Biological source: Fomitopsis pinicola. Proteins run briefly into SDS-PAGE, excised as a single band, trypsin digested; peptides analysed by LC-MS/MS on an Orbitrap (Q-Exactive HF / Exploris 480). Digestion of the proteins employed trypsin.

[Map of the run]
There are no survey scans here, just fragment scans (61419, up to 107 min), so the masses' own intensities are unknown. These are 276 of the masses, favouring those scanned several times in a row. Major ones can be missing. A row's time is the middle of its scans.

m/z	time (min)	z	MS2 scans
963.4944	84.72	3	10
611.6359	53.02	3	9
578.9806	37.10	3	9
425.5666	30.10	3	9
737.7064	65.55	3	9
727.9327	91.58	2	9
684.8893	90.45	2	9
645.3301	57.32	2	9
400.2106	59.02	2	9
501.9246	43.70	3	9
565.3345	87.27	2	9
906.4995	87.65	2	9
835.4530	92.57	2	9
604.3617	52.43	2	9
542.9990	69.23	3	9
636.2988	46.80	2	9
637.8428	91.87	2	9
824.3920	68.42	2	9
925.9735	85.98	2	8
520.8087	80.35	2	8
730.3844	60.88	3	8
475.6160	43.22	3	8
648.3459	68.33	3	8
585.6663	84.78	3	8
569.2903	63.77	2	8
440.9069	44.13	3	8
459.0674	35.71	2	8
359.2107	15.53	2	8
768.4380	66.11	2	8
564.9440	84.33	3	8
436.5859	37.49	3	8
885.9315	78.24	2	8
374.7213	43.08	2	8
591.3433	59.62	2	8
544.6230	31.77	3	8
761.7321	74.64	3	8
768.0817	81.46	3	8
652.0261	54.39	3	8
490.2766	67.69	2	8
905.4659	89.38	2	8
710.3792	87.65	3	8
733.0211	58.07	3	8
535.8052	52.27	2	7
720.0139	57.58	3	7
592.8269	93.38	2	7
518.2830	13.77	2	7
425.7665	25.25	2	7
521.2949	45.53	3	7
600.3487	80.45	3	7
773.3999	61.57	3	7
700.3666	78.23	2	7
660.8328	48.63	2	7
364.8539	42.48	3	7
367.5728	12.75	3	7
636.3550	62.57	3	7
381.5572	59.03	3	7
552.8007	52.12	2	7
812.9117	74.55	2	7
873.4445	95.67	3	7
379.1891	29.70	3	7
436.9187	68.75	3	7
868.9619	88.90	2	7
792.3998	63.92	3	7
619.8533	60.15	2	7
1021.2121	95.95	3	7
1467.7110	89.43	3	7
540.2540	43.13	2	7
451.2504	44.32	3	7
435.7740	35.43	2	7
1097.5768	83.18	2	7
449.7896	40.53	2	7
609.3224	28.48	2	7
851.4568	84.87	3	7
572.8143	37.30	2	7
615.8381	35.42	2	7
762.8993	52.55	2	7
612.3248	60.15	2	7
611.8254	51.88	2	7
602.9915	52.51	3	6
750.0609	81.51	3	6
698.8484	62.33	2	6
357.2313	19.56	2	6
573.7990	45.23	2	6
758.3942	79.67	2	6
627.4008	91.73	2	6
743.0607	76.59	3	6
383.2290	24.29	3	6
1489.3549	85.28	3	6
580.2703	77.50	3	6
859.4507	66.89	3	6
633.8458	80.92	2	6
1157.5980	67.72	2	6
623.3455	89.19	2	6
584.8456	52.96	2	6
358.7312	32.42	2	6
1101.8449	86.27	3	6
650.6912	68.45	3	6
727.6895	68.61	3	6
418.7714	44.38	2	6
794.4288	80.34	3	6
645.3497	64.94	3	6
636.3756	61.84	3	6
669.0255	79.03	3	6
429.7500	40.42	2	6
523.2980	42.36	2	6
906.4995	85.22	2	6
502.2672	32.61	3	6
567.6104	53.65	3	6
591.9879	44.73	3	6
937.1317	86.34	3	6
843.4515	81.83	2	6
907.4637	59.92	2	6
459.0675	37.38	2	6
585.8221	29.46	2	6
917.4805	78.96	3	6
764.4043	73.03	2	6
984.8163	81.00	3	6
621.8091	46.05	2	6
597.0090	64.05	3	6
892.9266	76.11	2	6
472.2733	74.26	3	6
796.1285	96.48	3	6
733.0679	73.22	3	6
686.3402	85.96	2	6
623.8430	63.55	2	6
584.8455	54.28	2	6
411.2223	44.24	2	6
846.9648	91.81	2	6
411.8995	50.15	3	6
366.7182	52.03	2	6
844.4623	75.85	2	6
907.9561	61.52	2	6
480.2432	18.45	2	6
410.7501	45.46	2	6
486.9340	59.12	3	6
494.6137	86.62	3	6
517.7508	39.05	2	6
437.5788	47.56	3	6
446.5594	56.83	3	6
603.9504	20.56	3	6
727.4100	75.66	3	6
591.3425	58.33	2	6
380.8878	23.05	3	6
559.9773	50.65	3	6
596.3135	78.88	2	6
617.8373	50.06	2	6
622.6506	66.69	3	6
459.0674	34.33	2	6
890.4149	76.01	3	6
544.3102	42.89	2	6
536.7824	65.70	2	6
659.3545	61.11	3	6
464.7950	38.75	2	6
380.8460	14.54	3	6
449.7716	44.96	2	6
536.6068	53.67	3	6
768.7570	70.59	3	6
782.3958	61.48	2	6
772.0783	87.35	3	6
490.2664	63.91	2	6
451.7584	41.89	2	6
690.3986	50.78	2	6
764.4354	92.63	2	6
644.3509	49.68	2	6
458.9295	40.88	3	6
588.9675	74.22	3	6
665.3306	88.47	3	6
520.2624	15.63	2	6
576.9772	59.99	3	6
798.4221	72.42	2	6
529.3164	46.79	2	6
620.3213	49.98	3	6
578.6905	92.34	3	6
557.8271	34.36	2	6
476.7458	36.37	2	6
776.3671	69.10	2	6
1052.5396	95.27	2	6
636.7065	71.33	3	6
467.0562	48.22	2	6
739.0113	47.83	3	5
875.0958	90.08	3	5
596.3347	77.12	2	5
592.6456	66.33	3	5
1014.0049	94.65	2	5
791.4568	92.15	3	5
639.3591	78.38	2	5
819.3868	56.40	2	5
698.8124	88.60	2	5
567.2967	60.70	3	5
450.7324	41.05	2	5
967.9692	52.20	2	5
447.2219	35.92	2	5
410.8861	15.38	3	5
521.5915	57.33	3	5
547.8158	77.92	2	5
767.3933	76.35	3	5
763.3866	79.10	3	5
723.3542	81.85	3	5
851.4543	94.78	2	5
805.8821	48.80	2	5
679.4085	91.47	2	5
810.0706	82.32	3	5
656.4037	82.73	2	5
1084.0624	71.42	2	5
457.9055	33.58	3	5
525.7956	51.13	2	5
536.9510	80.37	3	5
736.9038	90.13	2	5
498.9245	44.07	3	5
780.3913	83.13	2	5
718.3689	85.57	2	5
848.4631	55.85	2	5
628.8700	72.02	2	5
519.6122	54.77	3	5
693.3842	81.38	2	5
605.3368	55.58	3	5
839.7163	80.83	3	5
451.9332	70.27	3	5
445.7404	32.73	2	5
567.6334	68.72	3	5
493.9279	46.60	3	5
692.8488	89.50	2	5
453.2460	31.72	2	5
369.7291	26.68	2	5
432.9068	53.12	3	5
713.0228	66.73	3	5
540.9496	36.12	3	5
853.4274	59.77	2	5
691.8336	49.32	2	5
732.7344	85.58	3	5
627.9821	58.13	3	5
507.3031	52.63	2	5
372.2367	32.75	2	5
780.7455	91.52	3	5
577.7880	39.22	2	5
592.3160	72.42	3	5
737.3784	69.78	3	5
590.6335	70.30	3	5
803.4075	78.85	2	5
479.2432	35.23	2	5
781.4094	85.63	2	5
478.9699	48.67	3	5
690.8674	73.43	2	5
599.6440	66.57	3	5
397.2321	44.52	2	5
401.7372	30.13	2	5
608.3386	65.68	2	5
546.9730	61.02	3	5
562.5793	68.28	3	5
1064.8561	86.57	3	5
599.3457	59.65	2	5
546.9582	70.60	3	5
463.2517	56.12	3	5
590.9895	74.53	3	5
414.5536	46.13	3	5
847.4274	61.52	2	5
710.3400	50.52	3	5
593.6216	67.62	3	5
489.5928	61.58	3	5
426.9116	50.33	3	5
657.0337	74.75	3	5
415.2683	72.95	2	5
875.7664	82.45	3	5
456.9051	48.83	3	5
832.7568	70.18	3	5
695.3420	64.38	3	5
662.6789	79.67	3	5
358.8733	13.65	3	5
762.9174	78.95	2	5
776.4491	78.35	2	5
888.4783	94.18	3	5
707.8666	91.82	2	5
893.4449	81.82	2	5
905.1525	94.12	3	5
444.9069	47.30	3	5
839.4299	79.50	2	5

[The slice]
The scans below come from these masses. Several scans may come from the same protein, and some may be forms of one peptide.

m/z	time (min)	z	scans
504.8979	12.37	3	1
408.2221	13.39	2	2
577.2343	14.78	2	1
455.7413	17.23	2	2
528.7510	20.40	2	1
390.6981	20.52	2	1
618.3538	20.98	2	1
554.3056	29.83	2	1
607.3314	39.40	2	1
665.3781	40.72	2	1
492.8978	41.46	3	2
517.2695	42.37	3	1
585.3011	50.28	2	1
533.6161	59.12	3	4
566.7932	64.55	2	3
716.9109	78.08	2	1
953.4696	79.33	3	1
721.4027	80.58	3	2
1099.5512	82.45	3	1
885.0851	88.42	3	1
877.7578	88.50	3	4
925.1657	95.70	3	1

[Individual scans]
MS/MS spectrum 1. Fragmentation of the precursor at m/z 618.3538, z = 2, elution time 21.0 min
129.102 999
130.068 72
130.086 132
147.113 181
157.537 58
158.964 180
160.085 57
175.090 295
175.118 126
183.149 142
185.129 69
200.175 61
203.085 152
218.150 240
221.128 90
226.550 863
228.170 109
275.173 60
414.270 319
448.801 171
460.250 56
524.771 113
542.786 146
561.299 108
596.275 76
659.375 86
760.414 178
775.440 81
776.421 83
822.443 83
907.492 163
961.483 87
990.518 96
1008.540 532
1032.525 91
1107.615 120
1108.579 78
Rank 1: KVTFTGSTPVAK
Match probability: 99%
Fragment assignments: 129.10 y1-H2O; 1008.54 y10; 414.27 y4; 218.15 y2; 147.11 y1; 760.41 y8; 907.49 y9; 130.09 y1-NH3; 1107.62 y11; 228.17 b2; 990.52 y10-H2O; 659.38 y7; 822.44 b8; 200.18 a2; 460.25 b9++

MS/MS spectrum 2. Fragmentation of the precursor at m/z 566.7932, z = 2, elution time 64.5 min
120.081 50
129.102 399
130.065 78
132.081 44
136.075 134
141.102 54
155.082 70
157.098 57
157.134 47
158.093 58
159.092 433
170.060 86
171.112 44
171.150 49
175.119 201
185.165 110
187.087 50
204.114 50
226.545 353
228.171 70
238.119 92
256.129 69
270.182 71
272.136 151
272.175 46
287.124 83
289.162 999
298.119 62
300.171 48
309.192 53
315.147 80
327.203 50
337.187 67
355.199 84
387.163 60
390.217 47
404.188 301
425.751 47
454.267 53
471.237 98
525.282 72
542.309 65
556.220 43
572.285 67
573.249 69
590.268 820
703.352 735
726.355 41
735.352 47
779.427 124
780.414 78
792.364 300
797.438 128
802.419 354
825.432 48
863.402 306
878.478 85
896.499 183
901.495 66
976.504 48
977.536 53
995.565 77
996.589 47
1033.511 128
Rank 1: VGLAGYFYSR
Match probability: 99%
Fragment assignments: 129.10 a2; 863.40 y7; 792.36 y6; 175.12 y1; 136.08 immonium Y; 1033.51 y9; 270.18 b3; 572.29 y4; 158.09 y1-NH3; 157.10 b2; 120.08 immonium F; 735.35 y5
Probable co-eluting peptide: VKWQPGTVVLWDNR, 3+, precursor 566.64. Ions: 228.17 b2; 289.16 y2; 404.19 y3; 542.31 b4; 590.27 y4; 703.35 y5; 802.42 y6; 896.50 b8; 901.50 y7; 995.57 b9

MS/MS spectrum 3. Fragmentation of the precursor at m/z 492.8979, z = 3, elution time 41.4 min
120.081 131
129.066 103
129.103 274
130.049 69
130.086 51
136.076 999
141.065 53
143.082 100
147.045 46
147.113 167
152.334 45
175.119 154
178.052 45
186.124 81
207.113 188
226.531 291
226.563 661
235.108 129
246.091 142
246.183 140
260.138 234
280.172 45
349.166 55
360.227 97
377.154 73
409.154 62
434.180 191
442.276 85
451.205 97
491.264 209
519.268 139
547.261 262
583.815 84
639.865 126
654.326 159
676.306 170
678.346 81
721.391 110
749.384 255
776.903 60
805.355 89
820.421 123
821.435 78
Rank 1: EGAHGIEEYMNVK
Match probability: 90%
Fragment assignments: 136.08 immonium Y; 129.10 y1-H2O; 547.26 b6-H2O; 491.26 y4; 434.18 b5-H2O; 676.31 b7-H2O; 147.11 y1; 654.33 y5; 246.18 y2; 360.23 y3; 805.36 b8-H2O; 377.15 b4-H2O; 409.15 YMN internal; 130.09 y1-NH3

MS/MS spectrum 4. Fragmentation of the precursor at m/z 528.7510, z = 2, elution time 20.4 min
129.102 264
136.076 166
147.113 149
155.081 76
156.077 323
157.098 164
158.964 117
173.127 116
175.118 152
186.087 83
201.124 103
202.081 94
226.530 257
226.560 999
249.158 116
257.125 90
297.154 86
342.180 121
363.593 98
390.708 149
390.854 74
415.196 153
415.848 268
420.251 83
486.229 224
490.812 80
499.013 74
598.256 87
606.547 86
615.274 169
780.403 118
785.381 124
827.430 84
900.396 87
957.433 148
Rank 1: VGDGLEAGTTH
Match probability: 99%
Fragment assignments: 156.08 y1; 129.10 a2; 486.23 y5; 615.27 y6; 157.10 b2; 415.20 y4; 957.43 y10; 785.38 y8; 257.13 y2; 900.40 y9

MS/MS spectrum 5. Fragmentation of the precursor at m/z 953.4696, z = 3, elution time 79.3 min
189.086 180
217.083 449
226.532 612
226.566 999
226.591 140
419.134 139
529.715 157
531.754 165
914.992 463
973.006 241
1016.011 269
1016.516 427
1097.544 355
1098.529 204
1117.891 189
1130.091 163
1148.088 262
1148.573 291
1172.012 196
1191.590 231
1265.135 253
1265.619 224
Rank 1: SEIFSTYSDNQPGVLIQVYEGERAR
Match probability: 90%
Fragment assignments: 914.99 y16++; 217.08 b2; 1016.52 y18++ 13C; 1097.54 y19++; 1016.01 y18++; 1148.09 y20++; 1265.14 y22++; 1191.59 y21++; 189.09 a2

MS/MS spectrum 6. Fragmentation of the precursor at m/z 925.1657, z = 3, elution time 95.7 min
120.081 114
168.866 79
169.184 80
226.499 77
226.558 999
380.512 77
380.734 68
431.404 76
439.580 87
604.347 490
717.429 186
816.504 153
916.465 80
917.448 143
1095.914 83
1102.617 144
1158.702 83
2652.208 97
Rank 1: VAEALEVGM[Oxidation]VGTNTGLISQAVIPFGGVK
Match probability: 60%
Runners-up: none of these, 40%
Fragment assignments: 604.35 y6; 717.43 y7; 816.50 y8; 1102.62 y11; 120.08 immonium F

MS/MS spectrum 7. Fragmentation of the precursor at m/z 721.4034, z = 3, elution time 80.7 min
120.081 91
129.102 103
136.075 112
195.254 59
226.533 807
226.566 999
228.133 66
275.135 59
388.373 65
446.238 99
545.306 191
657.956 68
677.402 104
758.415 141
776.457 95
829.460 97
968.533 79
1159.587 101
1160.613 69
Rank 1: AGVPPGVINVVTTQANVVDVGR
Match probability: 90%
Fragment assignments: 545.31 y5; 758.42 y7; 1159.59 y11; 446.24 y4; 829.46 y8; 228.13 b3

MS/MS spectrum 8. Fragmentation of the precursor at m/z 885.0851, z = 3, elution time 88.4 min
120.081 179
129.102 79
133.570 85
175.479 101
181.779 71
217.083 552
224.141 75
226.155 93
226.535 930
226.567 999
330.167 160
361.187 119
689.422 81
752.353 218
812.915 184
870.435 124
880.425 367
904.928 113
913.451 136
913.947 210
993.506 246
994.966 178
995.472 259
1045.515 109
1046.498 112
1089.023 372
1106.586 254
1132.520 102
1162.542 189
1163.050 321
Rank 1: SEIFSTYSDNQPGVLIQVYEGER with a sodium ion in place of a proton (+21.982 Da) (unlocalised)
Match probability: 40%
Runners-up: none of these, 60%
Fragment assignments: 217.08 b2; 1089.02 y19++; 880.43 y7; 1163.05 y20++ 13C; 995.47 y17++ 13C; 1106.59 y9; 993.51 y8; 752.35 y6; 913.95 y16++ 13C; 1162.54 y20++; 120.08 immonium F; 994.97 y17++; 330.17 b3; 913.45 y16++; 361.19 y3; 904.93 y16-NH3++

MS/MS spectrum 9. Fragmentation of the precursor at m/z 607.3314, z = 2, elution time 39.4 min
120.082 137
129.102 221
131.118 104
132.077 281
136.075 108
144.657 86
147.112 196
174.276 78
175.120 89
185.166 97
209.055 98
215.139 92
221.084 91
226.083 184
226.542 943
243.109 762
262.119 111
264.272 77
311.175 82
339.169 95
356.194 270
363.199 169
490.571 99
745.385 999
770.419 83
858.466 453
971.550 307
Rank 1: NQILPVADSTR
Match probability: 99%
Fragment assignments: 745.39 y7; 243.11 b2; 858.47 y8; 971.55 y9; 356.19 b3; 226.08 b2-NH3; 363.20 y3; 339.17 b3-NH3; 175.12 y1

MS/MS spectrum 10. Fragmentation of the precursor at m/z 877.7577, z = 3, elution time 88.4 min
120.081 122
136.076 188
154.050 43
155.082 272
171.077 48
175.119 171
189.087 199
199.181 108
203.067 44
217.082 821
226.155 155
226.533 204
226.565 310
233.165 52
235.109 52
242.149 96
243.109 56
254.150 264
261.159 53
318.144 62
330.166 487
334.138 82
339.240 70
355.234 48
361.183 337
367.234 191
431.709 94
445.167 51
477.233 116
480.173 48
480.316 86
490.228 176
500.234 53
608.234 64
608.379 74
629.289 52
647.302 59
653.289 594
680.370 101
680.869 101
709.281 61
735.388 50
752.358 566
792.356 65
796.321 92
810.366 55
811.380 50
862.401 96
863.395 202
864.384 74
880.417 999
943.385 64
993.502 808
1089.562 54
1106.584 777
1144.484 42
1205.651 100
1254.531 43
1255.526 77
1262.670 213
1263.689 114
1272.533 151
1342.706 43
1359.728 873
Rank 1: SEIFSTYSDNQPGVLIQVYEGER
Match probability: 99%
Fragment assignments: 880.42 y7; 1359.73 y12; 217.08 b2; 993.50 y8; 1106.58 y9; 653.29 y5; 752.36 y6; 330.17 b3; 361.18 y3; 155.08 PG internal; 254.15 PGV internal; 1262.67 y11; 863.40 y7-NH3; 189.09 a2; 367.23 PGVL internal; 136.08 immonium Y; 490.23 y4; 175.12 y1; 1272.53 b11; 120.08 immonium F; 477.23 b4; 680.87 y12++ 13C; 680.37 y12++; 1205.65 y10; 242.15 IQ internal; 862.40 y7-H2O; 431.71 y7-H2O++; 480.32 PGVLI internal; 608.38 PGVLIQ internal; 318.14 y5-H2O++; 647.30 b6-H2O; 243.11 NQ internal; 810.37 b7-H2O; 1089.56 y9-NH3; 261.16 IF internal; 233.17 IF-CO internal; 235.11 FS internal; 445.17 SDNQ internal; 735.39 y13-H2O++; 480.17 YSDN internal; 355.23 LIQ internal; 203.07 SD internal; 1342.71 y12-NH3; 1254.53 b11-H2O; 1144.48 b10

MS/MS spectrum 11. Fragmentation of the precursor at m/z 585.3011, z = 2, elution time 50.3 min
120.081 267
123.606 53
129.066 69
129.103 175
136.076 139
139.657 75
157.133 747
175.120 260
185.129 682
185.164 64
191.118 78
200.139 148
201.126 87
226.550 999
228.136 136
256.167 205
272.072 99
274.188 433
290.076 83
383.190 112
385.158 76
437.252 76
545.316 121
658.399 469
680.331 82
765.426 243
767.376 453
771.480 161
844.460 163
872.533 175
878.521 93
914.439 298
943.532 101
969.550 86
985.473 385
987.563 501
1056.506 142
Rank 1: IAAFSYAGDVR
Match probability: 99%
Fragment assignments: 157.13 a2; 185.13 b2; 767.38 y7; 274.19 y2; 985.47 y9; 914.44 y8; 120.08 immonium F; 175.12 y1; 256.17 b3; 1056.51 y10; 136.08 immonium Y; 680.33 y6; 129.07 AG internal

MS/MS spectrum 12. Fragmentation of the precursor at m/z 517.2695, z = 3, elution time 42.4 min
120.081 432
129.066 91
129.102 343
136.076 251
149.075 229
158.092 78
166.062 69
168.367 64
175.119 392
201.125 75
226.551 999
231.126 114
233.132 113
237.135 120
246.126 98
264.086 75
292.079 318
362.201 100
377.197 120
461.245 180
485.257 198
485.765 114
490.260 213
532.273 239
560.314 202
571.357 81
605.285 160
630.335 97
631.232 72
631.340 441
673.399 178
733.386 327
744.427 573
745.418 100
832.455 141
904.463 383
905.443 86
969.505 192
Rank 1: ERGRHPEGAVGAASR
Match probability: 85%
Runners-up: none of these, 15%
Fragment assignments: 631.34 y7; 175.12 y1; 733.39 b6; 560.31 y6; 461.25 y5; 231.13 y5++; 158.09 y1-NH3

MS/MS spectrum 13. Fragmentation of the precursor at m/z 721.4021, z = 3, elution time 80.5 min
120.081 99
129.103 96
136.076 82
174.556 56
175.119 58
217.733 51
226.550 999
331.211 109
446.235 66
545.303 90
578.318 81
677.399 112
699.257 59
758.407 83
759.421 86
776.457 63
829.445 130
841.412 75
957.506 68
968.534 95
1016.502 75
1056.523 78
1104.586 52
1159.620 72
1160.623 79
Same precursor as scan 7 and at about the same time. Shared peaks include that scan's y4, y5, y7 and y8.
Rank 1: AGVPPGVINVVTTQANVVDVGR
Match probability: 90%
Fragment assignments: 829.45 y8; 331.21 y3; 545.30 y5; 758.41 y7; 1160.62 y11 13C; 1159.62 y11; 957.51 y9; 446.24 y4; 175.12 y1

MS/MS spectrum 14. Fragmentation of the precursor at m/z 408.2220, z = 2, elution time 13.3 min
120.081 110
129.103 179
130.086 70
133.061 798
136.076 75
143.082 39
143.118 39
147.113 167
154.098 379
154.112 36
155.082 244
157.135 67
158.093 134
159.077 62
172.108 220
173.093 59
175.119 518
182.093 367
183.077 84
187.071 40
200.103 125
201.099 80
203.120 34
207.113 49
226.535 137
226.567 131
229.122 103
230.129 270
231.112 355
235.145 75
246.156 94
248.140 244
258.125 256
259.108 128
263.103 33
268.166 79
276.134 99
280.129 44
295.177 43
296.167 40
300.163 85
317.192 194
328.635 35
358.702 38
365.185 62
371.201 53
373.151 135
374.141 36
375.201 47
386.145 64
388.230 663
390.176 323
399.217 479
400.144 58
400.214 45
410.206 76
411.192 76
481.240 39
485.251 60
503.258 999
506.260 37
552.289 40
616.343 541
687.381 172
Rank 1: QAIDAAAR
Match probability: 99%
Fragment assignments: 503.26 y5; 388.23 y4; 616.34 y6; 175.12 y1; 399.22 precursor-H2O++; 182.09 b2-H2O; 172.11 a2; 317.19 y3; 687.38 y7; 158.09 y1-NH3; 200.10 b2; 246.16 y2; 300.16 y3-NH3; 183.08 b2-NH3; 410.21 b4-H2O; 411.19 b4-NH3; 159.08 DA-CO internal; 485.25 y5-H2O; 371.20 y4-NH3; 295.18 b3-H2O; 187.07 DA internal; 143.08 AA internal; 481.24 b5-H2O

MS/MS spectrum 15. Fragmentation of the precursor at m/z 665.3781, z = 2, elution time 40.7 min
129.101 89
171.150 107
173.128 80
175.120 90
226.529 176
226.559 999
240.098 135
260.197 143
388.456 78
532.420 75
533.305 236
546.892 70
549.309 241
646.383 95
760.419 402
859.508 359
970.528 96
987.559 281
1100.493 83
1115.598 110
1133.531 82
Rank 1: LTQQVNLTSAVR
Match probability: 99%
Fragment assignments: 760.42 y7; 859.51 y8; 987.56 y9; 549.31 y10-H2O++; 533.31 y5; 1115.60 y10; 970.53 y9-NH3; 646.38 y6; 175.12 y1

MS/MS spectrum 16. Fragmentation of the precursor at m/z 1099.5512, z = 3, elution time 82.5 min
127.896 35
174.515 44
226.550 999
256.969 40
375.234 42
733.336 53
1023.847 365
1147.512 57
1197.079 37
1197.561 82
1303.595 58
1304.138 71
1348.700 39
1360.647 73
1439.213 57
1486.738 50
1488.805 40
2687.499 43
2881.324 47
Rank 1: AGVPPGVINVVTTQANVVDVGREMC[Carbamidomethyl]ENDTVR
Match probability: 60%
Runners-up: none of these, 40%
Fragment assignments: 1303.60 y23++; 1147.51 y20++; 733.34 y6; 1486.74 y27++; 375.23 y3; 1197.08 y21++

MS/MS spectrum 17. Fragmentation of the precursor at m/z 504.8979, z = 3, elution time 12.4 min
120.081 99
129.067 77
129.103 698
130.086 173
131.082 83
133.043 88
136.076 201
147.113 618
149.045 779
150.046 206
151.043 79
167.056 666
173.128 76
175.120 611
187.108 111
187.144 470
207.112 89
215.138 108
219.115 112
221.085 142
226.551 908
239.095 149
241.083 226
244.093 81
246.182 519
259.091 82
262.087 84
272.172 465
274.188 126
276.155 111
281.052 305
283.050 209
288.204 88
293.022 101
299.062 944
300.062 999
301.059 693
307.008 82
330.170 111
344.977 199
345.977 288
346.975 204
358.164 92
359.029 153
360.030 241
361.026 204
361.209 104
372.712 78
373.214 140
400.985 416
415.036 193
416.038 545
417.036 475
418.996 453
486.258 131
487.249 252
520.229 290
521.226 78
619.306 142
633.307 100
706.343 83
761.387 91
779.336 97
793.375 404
Rank 1: FRGSGQTC[Carbamidomethyl]VC[Carbamidomethyl]ANR
Match probability: 80%
Runners-up: none of these, 20%
Fragment assignments: 175.12 y1; 520.23 y4; 487.25 b5-H2O; 619.31 y5; 633.31 b6; 120.08 immonium F; 779.34 y6; 133.04 immonium C(cam)

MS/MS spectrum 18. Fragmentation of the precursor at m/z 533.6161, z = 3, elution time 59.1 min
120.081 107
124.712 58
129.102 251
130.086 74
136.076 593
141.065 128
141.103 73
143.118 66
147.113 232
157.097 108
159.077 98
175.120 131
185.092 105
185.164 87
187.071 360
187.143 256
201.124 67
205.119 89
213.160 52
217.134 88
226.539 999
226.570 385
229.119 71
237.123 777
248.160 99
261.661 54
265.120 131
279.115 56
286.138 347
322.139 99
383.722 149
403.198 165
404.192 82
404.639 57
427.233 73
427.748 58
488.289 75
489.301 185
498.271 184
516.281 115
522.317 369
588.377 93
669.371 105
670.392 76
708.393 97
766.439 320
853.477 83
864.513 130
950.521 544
Rank 1: TYGEVVPSPFPHIR
Match probability: 99%
Fragment assignments: 237.12 a2; 136.08 immonium Y; 950.52 y8; 522.32 y4; 286.14 GEV internal; 766.44 y6; 383.72 y6++; 265.12 b2; 175.12 y1; 120.08 immonium F; 669.37 y5; 322.14 b3; 853.48 y7; 427.23 y7++; 261.66 y4++

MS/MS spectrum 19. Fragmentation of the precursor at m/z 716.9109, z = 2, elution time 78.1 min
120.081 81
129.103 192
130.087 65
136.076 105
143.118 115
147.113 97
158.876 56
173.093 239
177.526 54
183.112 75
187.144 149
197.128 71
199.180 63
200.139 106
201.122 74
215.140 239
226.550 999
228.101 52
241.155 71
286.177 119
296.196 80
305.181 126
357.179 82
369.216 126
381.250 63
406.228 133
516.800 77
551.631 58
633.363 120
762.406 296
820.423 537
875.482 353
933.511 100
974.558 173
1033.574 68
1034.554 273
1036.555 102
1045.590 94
Rank 1: TALLTLPATFTQR
Match probability: 90%
Fragment assignments: 820.42 y7; 1034.55 y9; 173.09 b2; 286.18 b3; 933.51 y8; 120.08 immonium F; 381.25 b4-H2O

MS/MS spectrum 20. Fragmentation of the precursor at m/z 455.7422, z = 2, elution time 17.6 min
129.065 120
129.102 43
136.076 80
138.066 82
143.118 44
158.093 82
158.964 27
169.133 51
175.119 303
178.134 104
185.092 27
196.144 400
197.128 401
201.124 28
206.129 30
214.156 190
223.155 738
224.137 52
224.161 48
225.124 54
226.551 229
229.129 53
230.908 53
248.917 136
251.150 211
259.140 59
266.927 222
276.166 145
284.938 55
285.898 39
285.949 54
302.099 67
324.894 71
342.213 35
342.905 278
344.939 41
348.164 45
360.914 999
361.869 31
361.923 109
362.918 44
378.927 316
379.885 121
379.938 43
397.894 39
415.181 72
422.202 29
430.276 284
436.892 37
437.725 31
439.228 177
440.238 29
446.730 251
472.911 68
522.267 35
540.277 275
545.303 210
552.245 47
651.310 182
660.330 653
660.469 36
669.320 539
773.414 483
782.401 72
Rank 1: HIDDALAR
Match probability: 99%
Fragment assignments: 223.16 a2; 660.33 y6; 773.41 y7; 175.12 y1; 430.28 y4; 251.15 b2; 545.30 y5; 158.09 y1-NH3; 415.18 IDDA internal; 302.10 DDA internal; 229.13 y2-NH3; 224.16 a2 13C; 552.25 b5; 348.16 b3-H2O; 342.21 y3-NH3
Probable co-eluting peptide: QIETYTR, 2+, precursor 455.73. Ions: 276.17 y2; 439.23 y3; 540.28 y4; 669.32 y5; 782.40 y6

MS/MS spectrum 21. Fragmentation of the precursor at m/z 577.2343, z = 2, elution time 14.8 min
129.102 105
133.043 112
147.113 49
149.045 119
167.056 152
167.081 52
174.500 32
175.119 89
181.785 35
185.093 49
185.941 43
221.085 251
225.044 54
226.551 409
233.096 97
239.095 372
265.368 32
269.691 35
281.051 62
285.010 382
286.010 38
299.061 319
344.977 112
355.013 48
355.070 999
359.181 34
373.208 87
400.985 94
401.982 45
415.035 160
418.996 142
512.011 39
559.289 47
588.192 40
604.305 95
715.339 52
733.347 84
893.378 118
Rank 1: EMC[Carbamidomethyl]ENDTVR
Match probability: 90%
Fragment assignments: 893.38 y7; 133.04 immonium C(cam); 233.10 a2; 604.31 y5; 175.12 y1; 733.35 y6; 715.34 y6-H2O

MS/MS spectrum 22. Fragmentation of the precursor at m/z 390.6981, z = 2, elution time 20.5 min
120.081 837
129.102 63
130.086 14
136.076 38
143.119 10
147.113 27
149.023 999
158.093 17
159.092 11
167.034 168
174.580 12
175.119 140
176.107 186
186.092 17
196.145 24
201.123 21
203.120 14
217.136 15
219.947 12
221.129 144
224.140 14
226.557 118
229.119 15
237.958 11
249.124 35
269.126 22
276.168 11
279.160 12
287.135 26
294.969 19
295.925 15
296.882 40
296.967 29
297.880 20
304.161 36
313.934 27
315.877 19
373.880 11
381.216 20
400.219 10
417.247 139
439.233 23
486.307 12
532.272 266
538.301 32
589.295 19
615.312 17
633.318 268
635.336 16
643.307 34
Rank 1: FTVNDGK
Match probability: 75%
Runners-up: none of these, 25%
Fragment assignments: 120.08 immonium F; 633.32 y6; 532.27 y5; 221.13 a2; 129.10 y1-H2O; 249.12 b2; 147.11 y1; 615.31 y6-H2O; 130.09 y1-NH3

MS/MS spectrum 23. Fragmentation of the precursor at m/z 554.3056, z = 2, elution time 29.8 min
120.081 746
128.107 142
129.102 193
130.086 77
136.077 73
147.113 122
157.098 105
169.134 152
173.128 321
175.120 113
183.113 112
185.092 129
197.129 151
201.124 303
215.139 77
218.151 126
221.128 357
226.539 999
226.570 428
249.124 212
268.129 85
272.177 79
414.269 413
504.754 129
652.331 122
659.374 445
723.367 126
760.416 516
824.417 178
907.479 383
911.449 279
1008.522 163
Against scan 1, this peptide measures about 128.10 Da lighter. The peaks in common include scan 1's y1, y2, y4, y7, y8, y9 and y10.
Rank 1: VTFTGSTPVAK
Match probability: 99%
Fragment assignments: 120.08 immonium F; 760.42 y8; 659.37 y7; 414.27 y4; 907.48 y9; 221.13 TF-CO internal; 173.13 a2; 201.12 b2; 249.12 TF internal; 129.10 y1-H2O; 1008.52 y10; 218.15 y2; 147.11 y1; 183.11 b2-H2O; 130.09 y1-NH3
Probable co-eluting peptide: VPSTAAADFTK, 2+, precursor 554.29. Ions: 197.13 b2; 652.33 y6; 723.37 y7; 824.42 y8; 911.45 y9

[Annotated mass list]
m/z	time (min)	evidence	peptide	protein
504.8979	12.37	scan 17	FRGSGQTC[Carbamidomethyl]VC[Carbamidomethyl]ANR (uncertain)	Succinate-semialdehyde dehydrogenase (S8FKC8), if the peptide is right
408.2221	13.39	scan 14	QAIDAAAR	Succinate-semialdehyde dehydrogenase (S8FKC8)
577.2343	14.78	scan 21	EMC[Carbamidomethyl]ENDTVR	Succinate-semialdehyde dehydrogenase (S8FKC8)
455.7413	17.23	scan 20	HIDDALAR	Succinate-semialdehyde dehydrogenase (S8FKC8)
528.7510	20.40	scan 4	VGDGLEAGTTH	Succinate-semialdehyde dehydrogenase (S8FKC8)
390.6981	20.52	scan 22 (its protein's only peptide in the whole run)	FTVNDGK (uncertain)	Uncharacterized protein (S8E9E6), if the peptide is right (rests on one peptide)
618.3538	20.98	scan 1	KVTFTGSTPVAK	Succinate-semialdehyde dehydrogenase (S8FKC8)
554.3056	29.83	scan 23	VTFTGSTPVAK	Succinate-semialdehyde dehydrogenase (S8FKC8)
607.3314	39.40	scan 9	NQILPVADSTR	Phosphatidate cytidylyltransferase, mitochondrial (S8FW20)
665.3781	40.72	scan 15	LTQQVNLTSAVR	Phosphatidate cytidylyltransferase, mitochondrial (S8FW20)
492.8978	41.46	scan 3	EGAHGIEEYMNVK	Succinate-semialdehyde dehydrogenase (S8FKC8)
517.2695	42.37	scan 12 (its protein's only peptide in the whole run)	ERGRHPEGAVGAASR	Uncharacterized protein (A0A165KSD6) (rests on one peptide)
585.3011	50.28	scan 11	IAAFSYAGDVR	Phosphatidate cytidylyltransferase, mitochondrial (S8FW20)
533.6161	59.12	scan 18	TYGEVVPSPFPHIR	Succinate-semialdehyde dehydrogenase (S8FKC8)
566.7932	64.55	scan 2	VGLAGYFYSR	Succinate-semialdehyde dehydrogenase (S8FKC8)
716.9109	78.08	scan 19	TALLTLPATFTQR	Phosphatidate cytidylyltransferase, mitochondrial (S8FW20)
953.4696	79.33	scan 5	SEIFSTYSDNQPGVLIQVYEGERAR	Transcriptional coregulator SSA1 (A0A165PFM6)
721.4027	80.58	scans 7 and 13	AGVPPGVINVVTTQANVVDVGR	Succinate-semialdehyde dehydrogenase (S8FKC8)
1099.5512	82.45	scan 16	AGVPPGVINVVTTQANVVDVGREMC[Carbamidomethyl]ENDTVR (uncertain)	Succinate-semialdehyde dehydrogenase (S8FKC8), if the peptide is right
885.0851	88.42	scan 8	SEIFSTYSDNQPGVLIQVYEGER plus a sodium ion in place of a proton (+21.982 Da), site not determined (only a guess)	Transcriptional coregulator SSA1 (A0A165PFM6), if the peptide is right
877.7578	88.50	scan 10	SEIFSTYSDNQPGVLIQVYEGER	Transcriptional coregulator SSA1 (A0A165PFM6)
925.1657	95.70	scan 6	VAEALEVGM[Oxidation]VGTNTGLISQAVIPFGGVK (uncertain)	Succinate-semialdehyde dehydrogenase (S8FKC8), if the peptide is right

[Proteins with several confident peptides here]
- Scans 1, 2, 3, 4, 7, 13, 14, 18, 20, 21 and 23: 10 peptides of Succinate-semialdehyde dehydrogenase (FOMPIDRAFT_1024502, S8FKC8, Fomitopsis schrenkii). These scans cover residues 94-101, 168-181, 241-283, 362-372, 387-394, 456-465 and 507-519 of its 526 residues. Scans 6, 16 and 17 may belong here too.
- Scans 5 and 10: 2 peptides of Transcriptional coregulator SSA1 (DAEQUDRAFT_812313, A0A165PFM6, Daedalea quercina). These scans cover residues 425-449 of its 650 residues. Scan 8 may belong here too.
- Scans 9, 11, 15 and 19: 4 peptides of Phosphatidate cytidylyltransferase, mitochondrial (FOMPIDRAFT_148453, S8FW20, Fomitopsis schrenkii). These scans cover residues 50-60, 187-211 and 217-227 of its 380 residues.